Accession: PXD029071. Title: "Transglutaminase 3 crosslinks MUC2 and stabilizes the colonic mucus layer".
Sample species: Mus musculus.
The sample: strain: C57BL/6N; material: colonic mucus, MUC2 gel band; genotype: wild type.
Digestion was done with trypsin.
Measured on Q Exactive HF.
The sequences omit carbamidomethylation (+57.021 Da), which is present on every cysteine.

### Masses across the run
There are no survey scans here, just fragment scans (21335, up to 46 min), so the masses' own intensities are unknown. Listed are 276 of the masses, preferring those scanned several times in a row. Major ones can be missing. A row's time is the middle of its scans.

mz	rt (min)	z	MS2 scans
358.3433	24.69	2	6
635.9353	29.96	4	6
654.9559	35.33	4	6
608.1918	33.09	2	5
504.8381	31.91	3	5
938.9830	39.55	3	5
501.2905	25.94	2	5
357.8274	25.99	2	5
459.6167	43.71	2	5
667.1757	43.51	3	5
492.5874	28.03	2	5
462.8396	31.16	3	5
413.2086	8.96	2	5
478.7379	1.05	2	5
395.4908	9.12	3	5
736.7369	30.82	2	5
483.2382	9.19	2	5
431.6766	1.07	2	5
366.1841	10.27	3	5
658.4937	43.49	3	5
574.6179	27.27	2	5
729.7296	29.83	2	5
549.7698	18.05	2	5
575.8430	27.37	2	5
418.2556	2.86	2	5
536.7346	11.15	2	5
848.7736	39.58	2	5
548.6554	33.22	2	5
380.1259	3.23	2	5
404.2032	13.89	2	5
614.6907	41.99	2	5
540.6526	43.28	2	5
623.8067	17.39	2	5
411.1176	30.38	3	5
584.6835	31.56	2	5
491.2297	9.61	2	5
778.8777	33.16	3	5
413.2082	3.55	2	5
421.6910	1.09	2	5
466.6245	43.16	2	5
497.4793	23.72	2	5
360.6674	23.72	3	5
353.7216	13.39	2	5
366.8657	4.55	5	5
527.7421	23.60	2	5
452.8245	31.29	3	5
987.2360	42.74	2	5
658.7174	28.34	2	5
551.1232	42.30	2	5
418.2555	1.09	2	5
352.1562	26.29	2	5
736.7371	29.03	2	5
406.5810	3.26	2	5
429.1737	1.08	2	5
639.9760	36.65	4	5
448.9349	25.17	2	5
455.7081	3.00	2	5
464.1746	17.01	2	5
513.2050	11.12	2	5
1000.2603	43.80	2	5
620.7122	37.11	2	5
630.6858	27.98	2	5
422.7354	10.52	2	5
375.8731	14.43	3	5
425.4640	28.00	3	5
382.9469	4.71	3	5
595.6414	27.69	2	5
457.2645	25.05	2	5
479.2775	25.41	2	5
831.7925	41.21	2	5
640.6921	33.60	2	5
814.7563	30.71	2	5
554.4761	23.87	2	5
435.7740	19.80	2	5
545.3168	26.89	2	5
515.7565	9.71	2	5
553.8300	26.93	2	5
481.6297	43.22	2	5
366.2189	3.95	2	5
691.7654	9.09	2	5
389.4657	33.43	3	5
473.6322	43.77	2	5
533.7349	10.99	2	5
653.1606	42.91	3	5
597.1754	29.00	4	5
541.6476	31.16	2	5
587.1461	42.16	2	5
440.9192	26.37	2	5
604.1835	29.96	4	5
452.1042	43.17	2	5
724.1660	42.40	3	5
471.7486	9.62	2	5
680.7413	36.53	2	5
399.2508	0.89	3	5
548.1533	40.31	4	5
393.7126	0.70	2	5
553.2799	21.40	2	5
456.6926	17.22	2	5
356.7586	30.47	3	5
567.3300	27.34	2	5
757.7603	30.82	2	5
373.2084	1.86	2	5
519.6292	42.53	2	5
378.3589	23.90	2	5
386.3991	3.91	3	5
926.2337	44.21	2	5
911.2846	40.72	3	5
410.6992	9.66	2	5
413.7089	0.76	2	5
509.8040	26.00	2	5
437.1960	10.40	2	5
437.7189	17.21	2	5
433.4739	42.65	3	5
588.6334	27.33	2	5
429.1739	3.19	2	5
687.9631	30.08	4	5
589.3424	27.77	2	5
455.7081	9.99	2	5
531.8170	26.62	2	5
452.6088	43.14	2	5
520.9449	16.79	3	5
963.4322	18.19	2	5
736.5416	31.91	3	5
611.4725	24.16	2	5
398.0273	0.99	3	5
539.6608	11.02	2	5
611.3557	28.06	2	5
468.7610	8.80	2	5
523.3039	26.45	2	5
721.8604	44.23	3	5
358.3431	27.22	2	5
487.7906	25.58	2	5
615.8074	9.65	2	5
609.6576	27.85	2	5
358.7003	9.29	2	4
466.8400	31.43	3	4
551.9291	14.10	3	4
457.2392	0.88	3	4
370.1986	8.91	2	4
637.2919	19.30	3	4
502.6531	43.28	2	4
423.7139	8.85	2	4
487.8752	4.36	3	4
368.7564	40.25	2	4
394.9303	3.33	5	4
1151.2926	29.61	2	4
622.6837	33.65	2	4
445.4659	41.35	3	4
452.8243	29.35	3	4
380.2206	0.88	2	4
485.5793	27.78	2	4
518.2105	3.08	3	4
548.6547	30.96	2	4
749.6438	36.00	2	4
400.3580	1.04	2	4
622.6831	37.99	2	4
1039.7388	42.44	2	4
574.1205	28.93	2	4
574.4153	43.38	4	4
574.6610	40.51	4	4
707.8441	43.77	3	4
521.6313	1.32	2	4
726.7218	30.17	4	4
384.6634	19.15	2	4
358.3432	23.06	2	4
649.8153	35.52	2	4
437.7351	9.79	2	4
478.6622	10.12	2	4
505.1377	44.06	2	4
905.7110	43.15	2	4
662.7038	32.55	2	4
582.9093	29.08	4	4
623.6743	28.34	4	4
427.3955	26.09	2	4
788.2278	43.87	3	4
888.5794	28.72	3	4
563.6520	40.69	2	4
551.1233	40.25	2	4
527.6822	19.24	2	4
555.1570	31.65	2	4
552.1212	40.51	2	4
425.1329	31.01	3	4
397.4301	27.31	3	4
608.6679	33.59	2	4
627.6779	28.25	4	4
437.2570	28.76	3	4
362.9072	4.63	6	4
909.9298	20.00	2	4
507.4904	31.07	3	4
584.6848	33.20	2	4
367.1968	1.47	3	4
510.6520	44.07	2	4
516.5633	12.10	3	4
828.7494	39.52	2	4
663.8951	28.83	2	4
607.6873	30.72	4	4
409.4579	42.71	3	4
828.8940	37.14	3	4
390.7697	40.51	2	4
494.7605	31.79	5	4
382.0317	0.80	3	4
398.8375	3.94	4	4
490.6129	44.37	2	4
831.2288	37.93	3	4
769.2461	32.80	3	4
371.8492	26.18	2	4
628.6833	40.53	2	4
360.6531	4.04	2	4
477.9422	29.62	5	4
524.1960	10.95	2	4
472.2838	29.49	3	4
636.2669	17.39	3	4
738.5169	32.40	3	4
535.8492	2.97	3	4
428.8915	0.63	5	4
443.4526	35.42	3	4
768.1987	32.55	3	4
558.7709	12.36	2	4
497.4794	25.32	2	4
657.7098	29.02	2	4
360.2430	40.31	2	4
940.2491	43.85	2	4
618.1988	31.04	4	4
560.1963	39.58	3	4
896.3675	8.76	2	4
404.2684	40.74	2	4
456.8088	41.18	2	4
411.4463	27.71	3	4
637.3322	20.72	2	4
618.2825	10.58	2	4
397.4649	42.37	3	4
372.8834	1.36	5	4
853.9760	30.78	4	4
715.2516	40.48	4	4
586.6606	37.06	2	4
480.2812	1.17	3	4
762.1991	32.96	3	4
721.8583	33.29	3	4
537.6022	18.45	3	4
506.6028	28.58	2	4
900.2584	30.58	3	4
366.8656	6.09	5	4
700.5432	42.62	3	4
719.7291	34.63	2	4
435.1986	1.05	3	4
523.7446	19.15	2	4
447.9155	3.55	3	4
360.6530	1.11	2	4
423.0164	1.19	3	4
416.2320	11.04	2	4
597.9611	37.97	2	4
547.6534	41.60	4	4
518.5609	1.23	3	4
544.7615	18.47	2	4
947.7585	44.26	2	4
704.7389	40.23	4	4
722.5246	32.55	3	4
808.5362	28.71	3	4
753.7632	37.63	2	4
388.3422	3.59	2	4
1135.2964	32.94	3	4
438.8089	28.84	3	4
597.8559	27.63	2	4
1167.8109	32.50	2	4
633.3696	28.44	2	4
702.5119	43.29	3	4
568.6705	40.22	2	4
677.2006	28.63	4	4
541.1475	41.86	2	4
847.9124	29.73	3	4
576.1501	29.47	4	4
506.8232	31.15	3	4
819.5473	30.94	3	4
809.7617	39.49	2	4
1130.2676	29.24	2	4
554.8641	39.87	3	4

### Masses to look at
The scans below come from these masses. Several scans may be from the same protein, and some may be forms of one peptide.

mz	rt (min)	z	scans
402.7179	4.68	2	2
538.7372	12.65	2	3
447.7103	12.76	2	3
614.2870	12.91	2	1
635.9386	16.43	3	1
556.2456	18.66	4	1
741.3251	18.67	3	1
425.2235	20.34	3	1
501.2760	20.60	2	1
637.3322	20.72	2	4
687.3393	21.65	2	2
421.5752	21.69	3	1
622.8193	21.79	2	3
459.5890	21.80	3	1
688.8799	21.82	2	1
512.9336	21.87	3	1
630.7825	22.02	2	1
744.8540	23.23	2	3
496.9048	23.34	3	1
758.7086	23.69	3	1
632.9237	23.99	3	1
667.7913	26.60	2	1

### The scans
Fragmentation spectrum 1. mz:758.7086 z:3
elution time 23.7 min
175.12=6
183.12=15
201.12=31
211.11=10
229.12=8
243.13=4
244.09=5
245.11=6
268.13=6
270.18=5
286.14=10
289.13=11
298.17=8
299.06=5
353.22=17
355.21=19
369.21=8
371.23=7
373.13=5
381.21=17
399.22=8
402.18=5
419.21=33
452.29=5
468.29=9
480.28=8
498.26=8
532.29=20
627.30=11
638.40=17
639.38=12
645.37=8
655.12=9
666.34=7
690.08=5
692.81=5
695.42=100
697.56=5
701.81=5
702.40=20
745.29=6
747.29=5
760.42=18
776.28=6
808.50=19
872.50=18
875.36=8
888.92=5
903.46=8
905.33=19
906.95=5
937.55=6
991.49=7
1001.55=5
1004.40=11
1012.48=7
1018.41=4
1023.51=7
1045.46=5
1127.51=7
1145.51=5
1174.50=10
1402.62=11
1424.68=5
Top hit: EVGLVCKN[+0.9840]EDQEIGGIIPM[+15.9949]R
Probability correct: 0.95
Fragment assignments: 695.42 -> y7-CH4SO, 419.21 -> y3, 201.12 -> a2, 702.40 -> y6, 532.29 -> y4, 808.50 -> y8-CH4SO, 355.21 -> y3-CH4SO, 872.50 -> y8, 638.40 -> y6-CH4SO, 381.21 -> b4-H2O, 1402.62 -> b12, 286.14 -> b3, 211.11 -> b2-H2O, 468.29 -> y4-CH4SO, 229.12 -> b2, 399.22 -> b4, 645.37 -> y5, 480.28 -> b5-H2O, 1127.51 -> b10-H2O, 371.23 -> a4, 1023.51 -> y18++, 1012.48 -> b9-H2O, 937.55 -> y9-CH4SO, 175.12 -> y1, 268.13 -> b3-H2O, 701.81 -> b12++, 692.81 -> b12-H2O++, 402.18 -> y3-NH3, 1001.55 -> y9, 373.13 -> internal EDQ, 1145.51 -> b10, 888.92 -> y15++, 270.18 -> internal VGL

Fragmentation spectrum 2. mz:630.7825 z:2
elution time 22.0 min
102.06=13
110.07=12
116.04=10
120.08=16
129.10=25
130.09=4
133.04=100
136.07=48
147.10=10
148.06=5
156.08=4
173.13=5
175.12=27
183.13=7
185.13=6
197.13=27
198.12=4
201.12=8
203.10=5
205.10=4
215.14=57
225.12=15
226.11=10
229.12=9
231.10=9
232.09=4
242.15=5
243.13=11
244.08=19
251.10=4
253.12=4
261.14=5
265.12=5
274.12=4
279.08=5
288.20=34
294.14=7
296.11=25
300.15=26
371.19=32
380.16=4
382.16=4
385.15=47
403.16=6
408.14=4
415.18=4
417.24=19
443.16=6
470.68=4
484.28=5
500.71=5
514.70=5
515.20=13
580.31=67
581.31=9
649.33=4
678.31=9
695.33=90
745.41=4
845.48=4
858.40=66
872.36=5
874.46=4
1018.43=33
Top hit: ELCYDYEIR
Probability correct: 0.99
Fragment assignments: 133.04 -> imm C(cam), 695.33 -> y5, 580.31 -> y4, 858.40 -> y6, 215.14 -> a2, 136.07 -> imm Y, 385.15 -> b3-H2O, 288.20 -> y2, 1018.43 -> y7, 175.12 -> y1, 417.24 -> y3, 225.12 -> b2-H2O, 102.06 -> a1, 243.13 -> b2, 678.31 -> y5-NH3, 403.16 -> b3, 500.71 -> y7-H2O++, 408.14 -> internal DYE, 274.12 -> internal LC

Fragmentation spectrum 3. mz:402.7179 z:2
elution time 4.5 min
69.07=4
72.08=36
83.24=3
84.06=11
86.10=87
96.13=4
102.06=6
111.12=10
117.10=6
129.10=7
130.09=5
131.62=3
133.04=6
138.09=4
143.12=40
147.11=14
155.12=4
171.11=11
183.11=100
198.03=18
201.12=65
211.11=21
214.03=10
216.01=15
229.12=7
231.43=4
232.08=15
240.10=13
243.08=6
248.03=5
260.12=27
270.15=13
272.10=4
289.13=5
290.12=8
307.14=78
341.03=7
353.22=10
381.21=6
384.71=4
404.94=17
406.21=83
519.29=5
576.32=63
Top hit: EVGLVCK
Probability correct: 0.95
Fragment assignments: 86.10 -> imm L/I, 406.21 -> y3, 307.14 -> y2, 201.12 -> a2, 576.32 -> y5, 143.12 -> internal GL-CO, 72.08 -> imm V, 211.11 -> b2-H2O, 147.11 -> y1, 171.11 -> internal GL, 290.12 -> y2-NH3, 229.12 -> b2, 129.10 -> y1-H2O, 381.21 -> b4-H2O, 102.06 -> a1, 133.04 -> imm C(cam), 289.13 -> y2-H2O, 130.09 -> y1-NH3, 519.29 -> y4

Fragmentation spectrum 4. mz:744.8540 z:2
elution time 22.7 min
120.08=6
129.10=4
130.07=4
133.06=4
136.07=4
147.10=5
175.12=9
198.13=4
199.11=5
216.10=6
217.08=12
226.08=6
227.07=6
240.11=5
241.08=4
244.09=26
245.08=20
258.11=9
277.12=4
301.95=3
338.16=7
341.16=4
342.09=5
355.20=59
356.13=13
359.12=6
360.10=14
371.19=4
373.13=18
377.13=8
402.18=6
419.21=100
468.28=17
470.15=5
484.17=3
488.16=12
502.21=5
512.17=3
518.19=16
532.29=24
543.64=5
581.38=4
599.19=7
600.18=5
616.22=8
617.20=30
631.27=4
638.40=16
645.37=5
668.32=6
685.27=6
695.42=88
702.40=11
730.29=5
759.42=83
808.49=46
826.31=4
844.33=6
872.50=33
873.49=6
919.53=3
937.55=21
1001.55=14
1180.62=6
Against scan 1, the neutral mass is about 785.41 Da lighter. The peaks in common include that scan's y1, y3, y4, y5, y6, y8 and y9. Shifted by that mass: scan 1's b10 to 360.10 (b3 here), b12 to 617.20 (b5 here).
Top hit: N[+0.9840]EDQEIGGIIPM[+15.9949]R
Probability correct: 0.85
Competing matches: NEDQ[+0.9840]EIGGIIPM[+15.9949]R (0.10)
Fragment assignments (top candidate): 419.21 -> y3, 695.42 -> y7-CH4SO, 759.42 -> y7, 872.50 -> y8, 617.20 -> b5, 244.09 -> internal DQ, 532.29 -> y4, 937.55 -> y9-CH4SO, 245.08 -> b2, 373.13 -> internal EDQ, 638.40 -> y6-CH4SO, 1001.55 -> y9, 360.10 -> b3, 217.08 -> a2, 488.16 -> b4, 702.40 -> y6, 258.11 -> internal QE, 175.12 -> y1, 599.19 -> b5-H2O, 216.10 -> internal DQ-CO, 227.07 -> b2-H2O, 402.18 -> y3-NH3, 844.33 -> b8, 342.09 -> b3-H2O, 730.29 -> b6, 645.37 -> y5, 470.15 -> b4-H2O, 600.18 -> b5-NH3, 581.38 -> y5-CH4SO, 371.19 -> internal QEI, 826.31 -> b8-H2O

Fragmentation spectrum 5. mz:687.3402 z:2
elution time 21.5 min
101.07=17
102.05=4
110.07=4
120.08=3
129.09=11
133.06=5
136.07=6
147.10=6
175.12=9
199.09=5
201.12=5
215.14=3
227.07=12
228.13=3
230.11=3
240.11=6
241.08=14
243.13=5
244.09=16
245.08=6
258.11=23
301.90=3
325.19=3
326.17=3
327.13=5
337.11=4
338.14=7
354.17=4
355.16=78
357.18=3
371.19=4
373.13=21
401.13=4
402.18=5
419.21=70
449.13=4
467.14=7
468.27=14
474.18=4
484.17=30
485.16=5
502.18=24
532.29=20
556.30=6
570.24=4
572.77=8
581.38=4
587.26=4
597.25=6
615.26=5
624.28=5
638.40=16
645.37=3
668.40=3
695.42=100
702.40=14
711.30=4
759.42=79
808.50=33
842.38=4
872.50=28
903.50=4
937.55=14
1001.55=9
Compared with scan 4, the neutral mass is about 115.03 Da lighter. Shared peaks include that scan's y1, y3, y4, y5, y6, y7, y8 and y9. Moved by the same mass: that scan's b3 to 245.08 (b2 here), b4 to 373.13 (b3 here), b5 to 502.18 (b4 here), b6 to 615.26 (b5 here).
Top hit: EDQEIGGIIPM[+15.9949]R
Probability correct: 0.98
Fragment assignments: 695.42 -> y7-CH4SO, 759.42 -> y7, 419.21 -> y3, 808.50 -> y8-CH4SO, 484.17 -> b4-H2O, 872.50 -> y8, 502.18 -> b4, 258.11 -> internal QE, 373.13 -> b3, 532.29 -> y4, 101.07 -> imm Q, 244.09 -> internal DQ, 937.55 -> y9-CH4SO, 702.40 -> y6, 227.07 -> b2-H2O, 1001.55 -> y9, 175.12 -> y1, 245.08 -> b2, 597.25 -> b5-H2O, 556.30 -> y10-H2O++, 402.18 -> y3-NH3, 615.26 -> b5, 243.13 -> internal EI, 102.05 -> a1, 371.19 -> internal QEI, 581.38 -> y5-CH4SO, 587.26 -> a5, 711.30 -> b7-H2O, 842.38 -> b8, 474.18 -> a4, 357.18 -> internal EIGG, 645.37 -> y5, 230.11 -> internal QE-CO, 215.14 -> internal EI-CO, 228.13 -> internal IGG

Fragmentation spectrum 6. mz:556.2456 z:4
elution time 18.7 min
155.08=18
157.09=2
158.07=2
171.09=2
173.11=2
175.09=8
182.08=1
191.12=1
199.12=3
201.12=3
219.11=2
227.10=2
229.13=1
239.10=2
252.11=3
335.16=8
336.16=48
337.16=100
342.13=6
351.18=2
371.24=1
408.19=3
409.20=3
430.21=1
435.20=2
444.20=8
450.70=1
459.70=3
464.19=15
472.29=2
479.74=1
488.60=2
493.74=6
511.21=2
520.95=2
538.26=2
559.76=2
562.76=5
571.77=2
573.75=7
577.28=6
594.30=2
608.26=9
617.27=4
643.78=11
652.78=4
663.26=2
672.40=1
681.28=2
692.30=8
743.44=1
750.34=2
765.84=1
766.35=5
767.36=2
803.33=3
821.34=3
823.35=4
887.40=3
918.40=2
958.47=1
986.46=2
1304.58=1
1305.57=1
Top hit: DRETFTHVCSAPEDIECR
Probability correct: 0.99
Fragment assignments: 464.19 -> y3, 643.78 -> b11-H2O++, 608.26 -> b10-H2O++, 444.20 -> b7++, 692.30 -> y5, 573.75 -> b9++, 493.74 -> b8++, 342.13 -> internal PED, 577.28 -> y4, 617.27 -> b10++, 652.78 -> b11++, 823.35 -> b14++, 887.40 -> b7, 821.34 -> y6, 459.70 -> y7++, 803.33 -> y6-H2O, 750.34 -> b6, 986.46 -> b8, 918.40 -> y7, 435.20 -> b7-H2O++, 765.84 -> b13++, 450.70 -> y7-H2O++, 1305.57 -> b11 13C, 1304.58 -> b11

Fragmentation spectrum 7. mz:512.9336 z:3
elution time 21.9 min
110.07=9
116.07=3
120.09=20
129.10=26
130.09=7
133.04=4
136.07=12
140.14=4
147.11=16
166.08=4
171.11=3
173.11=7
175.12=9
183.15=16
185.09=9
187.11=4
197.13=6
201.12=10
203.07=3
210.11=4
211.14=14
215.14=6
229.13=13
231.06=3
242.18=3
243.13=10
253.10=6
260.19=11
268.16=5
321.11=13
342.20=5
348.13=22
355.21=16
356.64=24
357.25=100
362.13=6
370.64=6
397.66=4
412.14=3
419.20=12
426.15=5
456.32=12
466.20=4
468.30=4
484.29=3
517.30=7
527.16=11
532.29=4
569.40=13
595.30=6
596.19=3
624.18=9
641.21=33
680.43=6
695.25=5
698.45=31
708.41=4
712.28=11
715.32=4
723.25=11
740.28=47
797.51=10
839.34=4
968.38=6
Top hit: CNHDNVVEIVPLK
Probability correct: 0.99
Fragment assignments: 357.25 -> y3, 740.28 -> b6, 641.21 -> b5, 698.45 -> y6, 129.10 -> y1-H2O, 147.11 -> y1, 183.15 -> internal PL-CO, 211.14 -> internal PL, 569.40 -> y5, 321.11 -> b5++, 456.32 -> y4, 723.25 -> b6-NH3, 527.16 -> b4, 712.28 -> a6, 260.19 -> y2, 797.51 -> y7, 243.13 -> internal EI, 110.07 -> imm H, 624.18 -> b5-NH3, 130.09 -> y1-NH3, 680.43 -> y6-H2O, 215.14 -> internal EI-CO, 968.38 -> b8, 197.13 -> internal VP, 370.64 -> b6++, 362.13 -> b6-NH3++, 342.20 -> internal VEI, 466.20 -> internal HDNV, 133.04 -> a1, 839.34 -> b7, 412.14 -> b3, 242.18 -> y2-H2O

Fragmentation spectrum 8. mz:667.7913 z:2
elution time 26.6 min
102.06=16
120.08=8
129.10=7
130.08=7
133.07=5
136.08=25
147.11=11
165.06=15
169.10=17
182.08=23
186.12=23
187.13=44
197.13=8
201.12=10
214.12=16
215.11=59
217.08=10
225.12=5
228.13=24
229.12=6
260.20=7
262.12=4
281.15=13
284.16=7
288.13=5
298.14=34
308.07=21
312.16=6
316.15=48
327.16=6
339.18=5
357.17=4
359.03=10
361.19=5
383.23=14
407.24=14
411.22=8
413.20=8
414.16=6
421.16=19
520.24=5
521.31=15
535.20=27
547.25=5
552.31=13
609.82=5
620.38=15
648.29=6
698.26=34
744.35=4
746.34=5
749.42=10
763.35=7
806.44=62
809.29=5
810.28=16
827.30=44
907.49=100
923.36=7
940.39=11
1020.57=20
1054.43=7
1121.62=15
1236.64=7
Top hit: M[+15.9949]CLNYEINVY
Probability correct: 0.99
Fragment assignments: 827.30 -> b6, 698.26 -> b5, 535.20 -> b4, 136.08 -> imm Y, 182.08 -> y1, 308.07 -> b2, 421.16 -> b3, 102.06 -> imm E, 810.28 -> b6-NH3, 281.15 -> y2, 940.39 -> b7, 1054.43 -> b8, 923.36 -> b7-NH3, 809.29 -> b6-H2O, 520.24 -> internal LNYE

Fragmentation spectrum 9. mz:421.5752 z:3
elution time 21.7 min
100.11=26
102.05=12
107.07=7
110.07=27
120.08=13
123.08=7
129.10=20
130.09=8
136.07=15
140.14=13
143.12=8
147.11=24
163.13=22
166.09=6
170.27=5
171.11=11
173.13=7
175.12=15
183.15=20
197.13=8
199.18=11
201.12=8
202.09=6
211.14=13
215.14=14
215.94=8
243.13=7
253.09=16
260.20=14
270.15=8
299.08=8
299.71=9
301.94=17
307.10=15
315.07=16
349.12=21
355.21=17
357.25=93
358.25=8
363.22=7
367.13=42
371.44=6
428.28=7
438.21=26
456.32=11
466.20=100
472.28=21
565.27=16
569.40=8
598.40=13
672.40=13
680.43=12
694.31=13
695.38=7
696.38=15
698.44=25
Against scan 7, the neutral mass is about 274.08 Da lighter. Recurring here: that scan's y1, y2, y3, y4, y5 and y6. Shifted by that mass: scan 7's b4 to 253.09 (b2 here), b5 to 367.13 (b3 here), b6 to 466.20 (b4 here), b7 to 565.27 (b5 here), b8 to 694.31 (b6 here).
Top hit: HDNVVEIVPLK
Probability correct: 0.99
Fragment assignments: 466.20 -> b4, 357.25 -> y3, 367.13 -> b3, 110.07 -> imm H, 438.21 -> a4, 698.44 -> y6, 147.11 -> y1, 349.12 -> b3-H2O, 183.15 -> internal PL-CO, 129.10 -> y1-H2O, 253.09 -> b2, 565.27 -> b5, 260.20 -> y2, 215.14 -> internal EI-CO, 211.14 -> internal PL, 694.31 -> b6, 680.43 -> y6-H2O, 102.05 -> imm E, 456.32 -> y4, 197.13 -> internal VP, 130.09 -> y1-NH3, 569.40 -> y5, 243.13 -> internal EI

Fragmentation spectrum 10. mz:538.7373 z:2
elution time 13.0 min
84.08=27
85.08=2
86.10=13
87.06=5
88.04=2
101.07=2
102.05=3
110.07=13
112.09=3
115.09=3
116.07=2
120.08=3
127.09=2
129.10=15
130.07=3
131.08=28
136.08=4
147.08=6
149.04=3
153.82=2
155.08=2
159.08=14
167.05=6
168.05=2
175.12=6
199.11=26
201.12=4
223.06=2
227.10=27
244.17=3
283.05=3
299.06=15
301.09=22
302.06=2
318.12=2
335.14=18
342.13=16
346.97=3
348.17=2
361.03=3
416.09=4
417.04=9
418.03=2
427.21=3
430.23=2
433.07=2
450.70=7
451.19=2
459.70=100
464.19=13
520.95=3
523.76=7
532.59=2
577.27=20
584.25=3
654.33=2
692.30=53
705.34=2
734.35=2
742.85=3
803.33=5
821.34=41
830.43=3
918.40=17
Compared with scan 6, the neutral mass is about 1145.49 Da lighter. The peaks in common include that scan's y3, y4, y5, y6, y7 and y7++.
Top hit: SAPEDIECR
Probability correct: 0.99
Fragment assignments: 459.70 -> y7++, 692.30 -> y5, 821.34 -> y6, 131.08 -> a2, 227.10 -> internal PE, 199.11 -> internal PE-CO, 577.27 -> y4, 918.40 -> y7, 342.13 -> internal PED, 159.08 -> b2, 86.10 -> imm L/I, 464.19 -> y3, 450.70 -> y7-H2O++, 175.12 -> y1, 803.33 -> y6-H2O, 102.05 -> imm E, 112.09 -> imm R-NH3, 584.25 -> internal PEDIE, 318.12 -> y2-NH3, 451.19 -> y7-NH3++, 88.04 -> imm D

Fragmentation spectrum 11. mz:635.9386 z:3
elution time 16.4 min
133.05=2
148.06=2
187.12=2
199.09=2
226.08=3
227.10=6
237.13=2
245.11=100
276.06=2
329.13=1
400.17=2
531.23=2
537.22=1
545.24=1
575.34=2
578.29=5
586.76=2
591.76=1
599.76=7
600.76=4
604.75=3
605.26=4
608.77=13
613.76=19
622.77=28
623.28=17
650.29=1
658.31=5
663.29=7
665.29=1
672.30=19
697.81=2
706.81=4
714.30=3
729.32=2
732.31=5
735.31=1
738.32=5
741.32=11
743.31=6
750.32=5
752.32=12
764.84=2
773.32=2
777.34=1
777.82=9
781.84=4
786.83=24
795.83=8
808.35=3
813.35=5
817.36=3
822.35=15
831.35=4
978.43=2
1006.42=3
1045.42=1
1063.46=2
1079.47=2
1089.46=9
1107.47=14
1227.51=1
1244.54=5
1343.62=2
Top hit: ENGGDRETFTHVCSAPE
Probability correct: 0.99
Fragment assignments: 245.11 -> y2, 622.77 -> b11++, 786.83 -> b14-H2O++, 613.76 -> b11-H2O++, 672.30 -> b12++, 822.35 -> b15-H2O++, 1107.47 -> b10, 752.32 -> b13++, 1089.46 -> b10-H2O, 795.83 -> b14++, 663.29 -> b12-H2O++, 227.10 -> y2-H2O, 743.31 -> b13-H2O++, 1244.54 -> b11, 831.35 -> b15++, 1006.42 -> b9, 226.08 -> b2-H2O, 148.06 -> y1, 237.13 -> internal HV, 1079.47 -> a10, 978.43 -> a9, 1227.51 -> b11-NH3, 545.24 -> b10-H2O++

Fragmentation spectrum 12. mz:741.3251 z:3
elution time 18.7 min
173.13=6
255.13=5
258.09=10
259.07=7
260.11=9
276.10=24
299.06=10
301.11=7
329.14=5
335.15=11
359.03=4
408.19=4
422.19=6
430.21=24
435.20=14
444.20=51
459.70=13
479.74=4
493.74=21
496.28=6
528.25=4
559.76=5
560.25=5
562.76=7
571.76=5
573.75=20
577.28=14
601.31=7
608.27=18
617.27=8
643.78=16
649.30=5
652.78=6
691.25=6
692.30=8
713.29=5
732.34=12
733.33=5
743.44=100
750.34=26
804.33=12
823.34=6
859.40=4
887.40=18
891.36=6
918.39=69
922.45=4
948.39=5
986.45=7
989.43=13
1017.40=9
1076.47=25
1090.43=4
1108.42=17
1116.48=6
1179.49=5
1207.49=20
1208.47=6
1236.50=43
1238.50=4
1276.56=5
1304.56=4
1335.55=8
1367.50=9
The same neutral mass as scan 6, at another charge and at about the same time. Shared peaks include that scan's b10++, b11, b11++, b14++, y4, y5, y7 and y7++.
Top hit: DRETFTHVCSAPEDIECR
Probability correct: 0.99
Fragment assignments: 918.39 -> y7, 444.20 -> b7++, 1236.50 -> y10, 750.34 -> b6, 1076.47 -> y9, 493.74 -> b8++, 573.75 -> b9++, 608.27 -> b10-H2O++, 887.40 -> b7, 643.78 -> b11-H2O++, 577.28 -> y4, 435.20 -> b7-H2O++, 459.70 -> y7++, 989.43 -> y8, 804.33 -> y6-NH3, 732.34 -> b6-H2O, 335.15 -> y2, 260.11 -> internal VC, 1335.55 -> y11, 617.27 -> b10++, 692.30 -> y5, 986.45 -> b8, 652.78 -> b11++, 823.34 -> b14++, 733.33 -> b6-NH3, 560.25 -> y4-NH3, 649.30 -> b5, 859.40 -> a7, 1304.56 -> b11

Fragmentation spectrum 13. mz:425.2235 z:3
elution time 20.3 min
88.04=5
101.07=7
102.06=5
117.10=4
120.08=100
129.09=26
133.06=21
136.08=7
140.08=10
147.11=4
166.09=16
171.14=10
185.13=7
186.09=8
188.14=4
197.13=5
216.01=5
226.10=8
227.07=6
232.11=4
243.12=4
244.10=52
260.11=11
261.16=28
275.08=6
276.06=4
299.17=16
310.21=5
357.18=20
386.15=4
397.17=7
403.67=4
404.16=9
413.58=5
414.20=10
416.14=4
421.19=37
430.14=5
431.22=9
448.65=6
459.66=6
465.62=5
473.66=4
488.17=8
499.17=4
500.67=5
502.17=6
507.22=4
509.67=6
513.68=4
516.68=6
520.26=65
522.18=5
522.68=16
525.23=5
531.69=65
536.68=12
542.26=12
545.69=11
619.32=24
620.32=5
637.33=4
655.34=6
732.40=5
Top hit: DQLGQIVVCNK
Probability correct: 0.99
Fragment assignments: 520.26 -> y4, 244.10 -> b2, 421.19 -> y3, 261.16 -> y2, 619.32 -> y5, 357.18 -> b3, 299.17 -> internal QLG, 542.26 -> b5, 414.20 -> b4, 404.16 -> y3-NH3, 397.17 -> b4-NH3, 101.07 -> imm Q, 227.07 -> b2-NH3, 655.34 -> b6, 88.04 -> a1, 732.40 -> y6, 525.23 -> b5-NH3, 147.11 -> y1, 637.33 -> b6-H2O

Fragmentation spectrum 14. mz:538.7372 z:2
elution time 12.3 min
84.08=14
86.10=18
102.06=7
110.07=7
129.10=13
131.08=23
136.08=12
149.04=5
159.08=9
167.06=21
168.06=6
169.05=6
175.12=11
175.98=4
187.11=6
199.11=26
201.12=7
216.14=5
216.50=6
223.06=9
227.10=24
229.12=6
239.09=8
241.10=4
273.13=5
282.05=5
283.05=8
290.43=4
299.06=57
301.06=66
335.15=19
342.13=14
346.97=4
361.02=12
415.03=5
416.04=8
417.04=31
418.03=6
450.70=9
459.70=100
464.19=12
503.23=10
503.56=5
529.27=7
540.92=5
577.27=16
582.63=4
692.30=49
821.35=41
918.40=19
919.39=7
Same precursor as scan 10. Recurring here: scan 10's b2, y1, y3, y4, y5, y6, y7 and y7++.
Top hit: SAPEDIECR
Probability correct: 0.99
Fragment assignments: 459.70 -> y7++, 692.30 -> y5, 821.35 -> y6, 199.11 -> internal PE-CO, 227.10 -> internal PE, 131.08 -> a2, 918.40 -> y7, 335.15 -> y2, 86.10 -> imm L/I, 577.27 -> y4, 342.13 -> internal PED, 464.19 -> y3, 175.12 -> y1, 159.08 -> b2, 450.70 -> y7-H2O++, 102.06 -> imm E, 201.12 -> internal DI-CO, 229.12 -> internal DI

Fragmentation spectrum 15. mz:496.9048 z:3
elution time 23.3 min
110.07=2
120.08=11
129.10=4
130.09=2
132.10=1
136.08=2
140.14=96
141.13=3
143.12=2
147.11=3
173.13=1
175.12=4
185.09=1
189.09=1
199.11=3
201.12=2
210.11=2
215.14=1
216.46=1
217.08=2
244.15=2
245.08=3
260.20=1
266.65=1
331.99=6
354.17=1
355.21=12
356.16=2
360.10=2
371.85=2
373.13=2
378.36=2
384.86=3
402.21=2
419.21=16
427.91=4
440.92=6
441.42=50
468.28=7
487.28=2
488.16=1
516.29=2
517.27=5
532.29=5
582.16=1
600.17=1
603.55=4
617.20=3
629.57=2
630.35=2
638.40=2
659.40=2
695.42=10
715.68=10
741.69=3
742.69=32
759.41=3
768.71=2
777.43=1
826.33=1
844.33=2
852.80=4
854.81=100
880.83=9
The same neutral mass as scan 4, in a different charge state. The peaks in common include that scan's b3, b4, b5, b8, y1, y3, y4 and y7.
Top hit: N[+0.9840]EDQEIGGIIPM[+15.9949]R
Probability correct: 0.90
Fragment assignments: 419.21 -> y3, 355.21 -> y3-CH4SO, 695.42 -> y7-CH4SO, 532.29 -> y4, 175.12 -> y1, 245.08 -> b2, 759.41 -> y7, 617.20 -> b5, 210.11 -> y3++, 844.33 -> b8, 217.08 -> a2, 638.40 -> y6-CH4SO, 360.10 -> b3, 266.65 -> y4++, 488.16 -> b4

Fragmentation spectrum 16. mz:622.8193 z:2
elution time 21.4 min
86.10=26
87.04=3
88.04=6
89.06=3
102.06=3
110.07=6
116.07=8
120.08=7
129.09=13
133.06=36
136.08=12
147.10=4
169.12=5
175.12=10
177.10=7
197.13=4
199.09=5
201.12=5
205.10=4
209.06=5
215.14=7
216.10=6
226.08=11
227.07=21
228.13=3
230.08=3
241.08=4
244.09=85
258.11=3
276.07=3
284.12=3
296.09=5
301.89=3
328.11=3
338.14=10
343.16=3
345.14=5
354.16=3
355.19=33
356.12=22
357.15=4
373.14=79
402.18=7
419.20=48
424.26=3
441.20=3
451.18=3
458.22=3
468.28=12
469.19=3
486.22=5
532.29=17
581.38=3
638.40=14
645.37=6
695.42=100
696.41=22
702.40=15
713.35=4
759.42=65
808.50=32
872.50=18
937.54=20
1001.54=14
Compared with scan 5, the neutral mass is about 129.04 Da lighter. The peaks in common include scan 5's y1, y3, y4, y5, y6, y7, y8 and y9. Shifted by that mass: scan 5's b3 to 244.09 (b2 here), b4 to 373.14 (b3 here), b5 to 486.22 (b4 here), b8 to 713.35 (b7 here).
Top hit: DQEIGGIIPM[+15.9949]R
Probability correct: 0.98
Fragment assignments: 695.42 -> y7-CH4SO, 244.09 -> b2, 373.14 -> b3, 759.42 -> y7, 419.20 -> y3, 808.50 -> y8-CH4SO, 86.10 -> imm L/I, 227.07 -> b2-NH3, 937.54 -> y9-CH4SO, 872.50 -> y8, 532.29 -> y4, 702.40 -> y6, 1001.54 -> y9, 638.40 -> y6-CH4SO, 226.08 -> b2-H2O, 175.12 -> y1, 402.18 -> y3-NH3, 88.04 -> a1, 645.37 -> y5, 216.10 -> a2, 486.22 -> b4, 345.14 -> a3, 713.35 -> b7, 102.06 -> imm E, 581.38 -> y5-CH4SO, 458.22 -> a4, 228.13 -> internal IGG, 469.19 -> b4-NH3, 258.11 -> internal QE

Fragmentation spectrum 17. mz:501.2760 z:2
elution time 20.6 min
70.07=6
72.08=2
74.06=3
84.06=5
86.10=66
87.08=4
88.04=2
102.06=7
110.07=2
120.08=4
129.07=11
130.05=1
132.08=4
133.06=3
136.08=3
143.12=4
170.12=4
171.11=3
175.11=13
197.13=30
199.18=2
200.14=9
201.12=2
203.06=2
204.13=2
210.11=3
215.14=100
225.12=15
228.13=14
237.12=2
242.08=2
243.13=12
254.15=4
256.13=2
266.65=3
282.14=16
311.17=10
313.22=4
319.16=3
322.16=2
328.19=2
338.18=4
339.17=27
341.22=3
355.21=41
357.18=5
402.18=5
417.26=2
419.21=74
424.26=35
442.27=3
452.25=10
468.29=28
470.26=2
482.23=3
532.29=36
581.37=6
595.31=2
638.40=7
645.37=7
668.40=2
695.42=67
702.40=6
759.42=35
Relative to scan 16, this peptide measures about 243.09 Da lighter. Shared peaks include that scan's y3, y4, y5, y6 and y7. Moved by the same mass: scan 16's b4 to 243.13 (b2 here), b7 to 470.26 (b5 here).
Top hit: EIGGIIPM[+15.9949]R
Probability correct: 0.99
Fragment assignments: 215.14 -> a2, 419.21 -> y3, 695.42 -> y7-CH4SO, 86.10 -> imm L/I, 355.21 -> y3-CH4SO, 532.29 -> y4, 759.42 -> y7, 468.29 -> y4-CH4SO, 339.17 -> b4-H2O, 282.14 -> b3-H2O, 225.12 -> b2-H2O, 228.13 -> internal IGG, 243.13 -> b2, 452.25 -> b5-H2O, 638.40 -> y6-CH4SO, 102.06 -> a1, 645.37 -> y5, 581.37 -> y5-CH4SO, 702.40 -> y6, 70.07 -> imm P, 357.18 -> b4, 402.18 -> y3-NH3, 143.12 -> internal IG-CO, 442.27 -> a5, 341.22 -> internal IGGI, 171.11 -> internal IG, 266.65 -> y4++, 470.26 -> b5, 322.16 -> y2

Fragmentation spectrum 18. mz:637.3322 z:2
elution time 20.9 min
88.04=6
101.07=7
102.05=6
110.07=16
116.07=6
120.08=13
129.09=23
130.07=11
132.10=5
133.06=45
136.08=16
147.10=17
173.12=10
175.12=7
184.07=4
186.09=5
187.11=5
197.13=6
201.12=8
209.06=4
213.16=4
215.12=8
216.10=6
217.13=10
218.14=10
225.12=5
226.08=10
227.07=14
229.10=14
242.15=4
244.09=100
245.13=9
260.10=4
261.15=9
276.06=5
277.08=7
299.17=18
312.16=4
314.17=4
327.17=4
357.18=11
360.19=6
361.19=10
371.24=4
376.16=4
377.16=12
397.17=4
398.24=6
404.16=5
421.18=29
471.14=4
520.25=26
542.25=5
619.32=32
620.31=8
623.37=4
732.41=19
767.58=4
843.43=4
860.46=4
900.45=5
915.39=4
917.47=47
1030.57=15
The same neutral mass as scan 13, in a different charge state. Shared peaks include scan 13's b2, b3, b5, y2, y3, y4, y5 and y6.
Top hit: DQLGQIVVCNK
Probability correct: 0.99
Fragment assignments: 244.09 -> b2, 917.47 -> y8, 619.32 -> y5, 421.18 -> y3, 520.25 -> y4, 732.41 -> y6, 299.17 -> internal QLG, 1030.57 -> y9, 227.07 -> b2-NH3, 357.18 -> b3, 226.08 -> b2-H2O, 261.15 -> y2, 101.07 -> imm Q, 216.10 -> a2, 398.24 -> internal GQIV, 88.04 -> a1, 404.16 -> y3-NH3, 542.25 -> b5, 186.09 -> internal GQ, 900.45 -> y8-NH3, 260.10 -> internal VC, 397.17 -> b4-NH3, 843.43 -> y7-NH3, 242.15 -> internal QL, 860.46 -> y7, 213.16 -> internal IV

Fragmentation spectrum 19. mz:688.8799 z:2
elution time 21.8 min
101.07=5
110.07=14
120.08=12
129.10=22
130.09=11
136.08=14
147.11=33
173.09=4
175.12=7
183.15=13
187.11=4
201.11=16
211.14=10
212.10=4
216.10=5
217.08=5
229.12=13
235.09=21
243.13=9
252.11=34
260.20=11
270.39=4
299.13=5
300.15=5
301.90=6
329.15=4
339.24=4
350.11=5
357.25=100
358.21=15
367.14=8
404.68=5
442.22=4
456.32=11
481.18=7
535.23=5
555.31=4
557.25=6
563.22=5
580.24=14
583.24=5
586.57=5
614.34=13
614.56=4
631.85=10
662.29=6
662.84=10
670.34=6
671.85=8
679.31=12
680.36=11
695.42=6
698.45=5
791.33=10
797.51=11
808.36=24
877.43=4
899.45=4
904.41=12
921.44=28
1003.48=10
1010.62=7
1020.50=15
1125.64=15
Against scan 9, the neutral mass is about 114.04 Da heavier. Recurring here: scan 9's y2, y3, y4 and y6. Moved by the same mass: scan 9's b2 to 367.14 (b3 here), b3 to 481.18 (b4 here), b4 to 580.24 (b5 here), b5 to 679.31 (b6 here), b6 to 808.36 (b7 here).
Top hit: NHDNVVEIVPLK
Probability correct: 0.99
Fragment assignments: 357.25 -> y3, 252.11 -> b2, 921.44 -> b8, 808.36 -> b7, 129.10 -> y1-H2O, 1125.64 -> y10, 1020.50 -> b9, 110.07 -> imm H, 580.24 -> b5, 183.15 -> internal PL-CO, 229.12 -> internal VE, 679.31 -> b6, 904.41 -> b8-NH3, 680.36 -> precursor-NH3++, 797.51 -> y7, 130.09 -> y1-NH3, 260.20 -> y2, 456.32 -> y4, 631.85 -> y11++, 791.33 -> b7-NH3, 211.14 -> internal PL, 1003.48 -> b9-NH3, 243.13 -> internal EI, 367.14 -> b3, 1010.62 -> y9, 481.18 -> b4, 662.29 -> b6-NH3, 350.11 -> b3-NH3, 563.22 -> b5-NH3, 404.68 -> b7++, 698.45 -> y6, 329.15 -> internal DNV, 339.24 -> y3-H2O

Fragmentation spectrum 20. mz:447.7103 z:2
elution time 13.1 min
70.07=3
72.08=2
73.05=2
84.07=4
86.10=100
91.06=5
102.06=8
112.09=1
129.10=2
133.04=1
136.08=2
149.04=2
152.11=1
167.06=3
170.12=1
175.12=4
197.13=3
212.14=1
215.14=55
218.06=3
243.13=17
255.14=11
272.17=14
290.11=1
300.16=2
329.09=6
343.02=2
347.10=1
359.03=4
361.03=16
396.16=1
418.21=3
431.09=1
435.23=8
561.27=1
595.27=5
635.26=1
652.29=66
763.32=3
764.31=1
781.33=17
Top hit: LEGCYPR
Probability correct: 0.99
Fragment assignments: 86.10 -> imm L/I, 652.29 -> y5, 215.14 -> a2, 243.13 -> b2, 781.33 -> y6, 272.17 -> y2, 255.14 -> y2-NH3, 435.23 -> y3, 102.06 -> imm E, 329.09 -> internal EGC-H2O, 595.27 -> y4, 175.12 -> y1, 70.07 -> imm P, 218.06 -> internal GC, 763.32 -> y6-H2O, 418.21 -> y3-NH3, 136.08 -> imm Y, 300.16 -> b3, 635.26 -> y5-NH3, 347.10 -> internal EGC, 133.04 -> imm C(cam), 112.09 -> imm R-NH3

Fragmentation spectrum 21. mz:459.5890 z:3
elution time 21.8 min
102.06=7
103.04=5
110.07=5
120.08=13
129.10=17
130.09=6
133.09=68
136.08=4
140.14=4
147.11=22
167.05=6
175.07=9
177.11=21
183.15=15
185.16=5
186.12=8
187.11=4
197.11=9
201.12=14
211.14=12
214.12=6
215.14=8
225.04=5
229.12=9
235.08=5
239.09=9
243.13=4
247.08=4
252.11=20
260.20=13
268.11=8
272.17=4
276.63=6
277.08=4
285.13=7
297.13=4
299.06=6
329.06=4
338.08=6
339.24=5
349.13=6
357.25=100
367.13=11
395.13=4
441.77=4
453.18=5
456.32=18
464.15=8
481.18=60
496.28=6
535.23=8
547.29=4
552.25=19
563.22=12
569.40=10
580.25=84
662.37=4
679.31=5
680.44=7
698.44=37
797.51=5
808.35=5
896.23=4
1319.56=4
Same neutral mass as scan 19, at another charge and at about the same time. Recurring here: that scan's b5, b6, b7, y2, y3, y4, y6 and y7.
Top hit: NHDNVVEIVPLK
Probability correct: 0.99
Fragment assignments: 357.25 -> y3, 580.25 -> b5, 481.18 -> b4, 698.44 -> y6, 147.11 -> y1, 252.11 -> b2, 552.25 -> a5, 456.32 -> y4, 129.10 -> y1-H2O, 183.15 -> internal PL-CO, 201.12 -> internal VE-CO, 260.20 -> y2, 211.14 -> internal PL, 563.22 -> b5-NH3, 367.13 -> b3, 569.40 -> y5, 175.07 -> b3-H2O++, 229.12 -> internal VE, 186.12 -> internal NV-CO, 215.14 -> internal EI-CO, 464.15 -> b4-NH3, 680.44 -> y6-H2O, 102.06 -> imm E, 130.09 -> y1-NH3, 349.13 -> b3-H2O, 214.12 -> internal NV, 808.35 -> b7, 679.31 -> b6, 453.18 -> a4, 797.51 -> y7, 235.08 -> b2-NH3, 339.24 -> y3-H2O, 110.07 -> imm H, 243.13 -> internal EI

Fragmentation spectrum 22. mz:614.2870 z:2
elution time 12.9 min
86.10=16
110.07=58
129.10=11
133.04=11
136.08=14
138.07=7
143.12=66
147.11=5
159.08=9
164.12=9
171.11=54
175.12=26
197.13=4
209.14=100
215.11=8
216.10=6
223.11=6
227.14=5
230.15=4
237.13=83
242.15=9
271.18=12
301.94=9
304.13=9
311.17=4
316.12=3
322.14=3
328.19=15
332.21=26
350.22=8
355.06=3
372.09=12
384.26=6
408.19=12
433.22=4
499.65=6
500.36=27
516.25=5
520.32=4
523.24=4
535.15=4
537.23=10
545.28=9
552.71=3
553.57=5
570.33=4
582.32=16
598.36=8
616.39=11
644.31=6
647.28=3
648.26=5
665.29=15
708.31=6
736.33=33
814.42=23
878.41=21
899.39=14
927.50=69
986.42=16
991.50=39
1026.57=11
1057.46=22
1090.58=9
Top hit: AVASYAQECTK
Probability correct: 0.99
Fragment assignments: 143.12 -> a2, 171.11 -> b2, 736.33 -> y6, 1057.46 -> y9, 986.42 -> y8, 665.29 -> y5, 136.08 -> imm Y, 899.39 -> y7, 408.19 -> y3, 129.10 -> y1-H2O, 133.04 -> imm C(cam), 537.23 -> y4, 304.13 -> internal ASY-H2O, 545.28 -> b6-H2O, 242.15 -> b3, 648.26 -> y5-NH3, 147.11 -> y1, 311.17 -> b4-H2O, 230.15 -> y2-H2O, 647.28 -> y5-H2O, 322.14 -> internal ASY

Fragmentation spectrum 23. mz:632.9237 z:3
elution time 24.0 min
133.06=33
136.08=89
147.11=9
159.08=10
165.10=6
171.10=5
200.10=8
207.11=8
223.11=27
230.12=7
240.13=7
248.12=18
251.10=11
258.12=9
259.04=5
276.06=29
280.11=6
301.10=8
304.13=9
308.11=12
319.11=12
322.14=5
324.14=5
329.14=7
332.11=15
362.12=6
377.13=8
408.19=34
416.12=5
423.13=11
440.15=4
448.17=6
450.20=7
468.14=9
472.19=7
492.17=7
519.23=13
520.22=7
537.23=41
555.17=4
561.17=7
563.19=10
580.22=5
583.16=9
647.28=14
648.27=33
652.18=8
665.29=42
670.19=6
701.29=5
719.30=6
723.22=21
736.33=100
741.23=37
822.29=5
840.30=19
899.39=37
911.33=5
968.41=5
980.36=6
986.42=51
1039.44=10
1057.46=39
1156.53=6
Compared with scan 22, the neutral mass is about 669.19 Da heavier. Shared peaks include scan 22's y3, y4, y5, y6, y7, y8 and y9. Shifted by that mass: that scan's b2 to 840.30 (b7 here), b3 to 911.33 (b8 here).
Top hit: DCFCSAVASYAQECTK
Probability correct: 0.99
Fragment assignments: 736.33 -> y6, 136.08 -> imm Y, 986.42 -> y8, 665.29 -> y5, 537.23 -> y4, 1057.46 -> y9, 741.23 -> b6, 899.39 -> y7, 408.19 -> y3, 648.27 -> y5-NH3, 276.06 -> b2, 223.11 -> internal SY-CO, 723.22 -> b6-H2O, 840.30 -> b7, 647.28 -> y5-H2O, 519.23 -> y4-H2O, 308.11 -> internal CF, 319.11 -> internal CSA, 251.10 -> internal SY, 423.13 -> b3, 1039.44 -> y9-H2O, 304.13 -> internal ASY-H2O, 468.14 -> internal CFC, 583.16 -> b4, 200.10 -> internal AQ, 652.18 -> b5-H2O, 301.10 -> internal CSA-H2O, 450.20 -> y7++, 329.14 -> internal AQE, 520.22 -> y9-H2O++, 670.19 -> b5, 980.36 -> b9-H2O, 1156.53 -> y10, 280.11 -> internal CF-CO, 719.30 -> y6-NH3, 911.33 -> b8, 822.29 -> b7-H2O, 322.14 -> internal ASY, 968.41 -> y8-H2O, 324.14 -> y5-H2O++, 555.17 -> a4

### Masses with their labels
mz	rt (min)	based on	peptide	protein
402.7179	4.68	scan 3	EVGLVCK	Muc2
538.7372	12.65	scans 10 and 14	SAPEDIECR	Muc2
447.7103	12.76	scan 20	LEGCYPR	Muc2
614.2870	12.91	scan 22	AVASYAQECTK	Muc2
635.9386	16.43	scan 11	ENGGDRETFTHVCSAPE	Muc2
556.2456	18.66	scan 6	DRETFTHVCSAPEDIECR	Muc2
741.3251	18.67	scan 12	DRETFTHVCSAPEDIECR	Muc2
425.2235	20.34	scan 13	DQLGQIVVCNK	Muc2
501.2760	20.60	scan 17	EIGGIIPM[+15.9949]R	Muc2
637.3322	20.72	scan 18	DQLGQIVVCNK	Muc2
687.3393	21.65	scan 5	EDQEIGGIIPM[+15.9949]R	Muc2
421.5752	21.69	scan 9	HDNVVEIVPLK	Muc2
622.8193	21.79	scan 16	DQEIGGIIPM[+15.9949]R	Muc2
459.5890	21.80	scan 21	NHDNVVEIVPLK	Muc2
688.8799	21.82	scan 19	NHDNVVEIVPLK	Muc2
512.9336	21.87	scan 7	CNHDNVVEIVPLK	Muc2
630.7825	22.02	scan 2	ELCYDYEIR	Muc2
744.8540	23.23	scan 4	N[+0.9840]EDQEIGGIIPM[+15.9949]R (site uncertain)	Muc2
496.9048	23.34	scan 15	N[+0.9840]EDQEIGGIIPM[+15.9949]R	Muc2
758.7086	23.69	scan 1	EVGLVCKN[+0.9840]EDQEIGGIIPM[+15.9949]R	Muc2
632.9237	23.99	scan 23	DCFCSAVASYAQECTK	Muc2
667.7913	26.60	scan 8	M[+15.9949]CLNYEINVY	Muc2

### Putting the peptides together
- Scans 1, 2, 3, 4, 5, 6, 7, 8, 9, 10, 11, 12, 13, 14, 15, 16, 17, 18, 19, 20, 21, 22 and 23: 18 peptides of Mucin-2 (Muc2, Q80Z19). These scans cover residues 1087-1102, 1158-1164, 1312-1333, 1371-1379, 2924-2964 and 3836-3848 of its 4576 residues.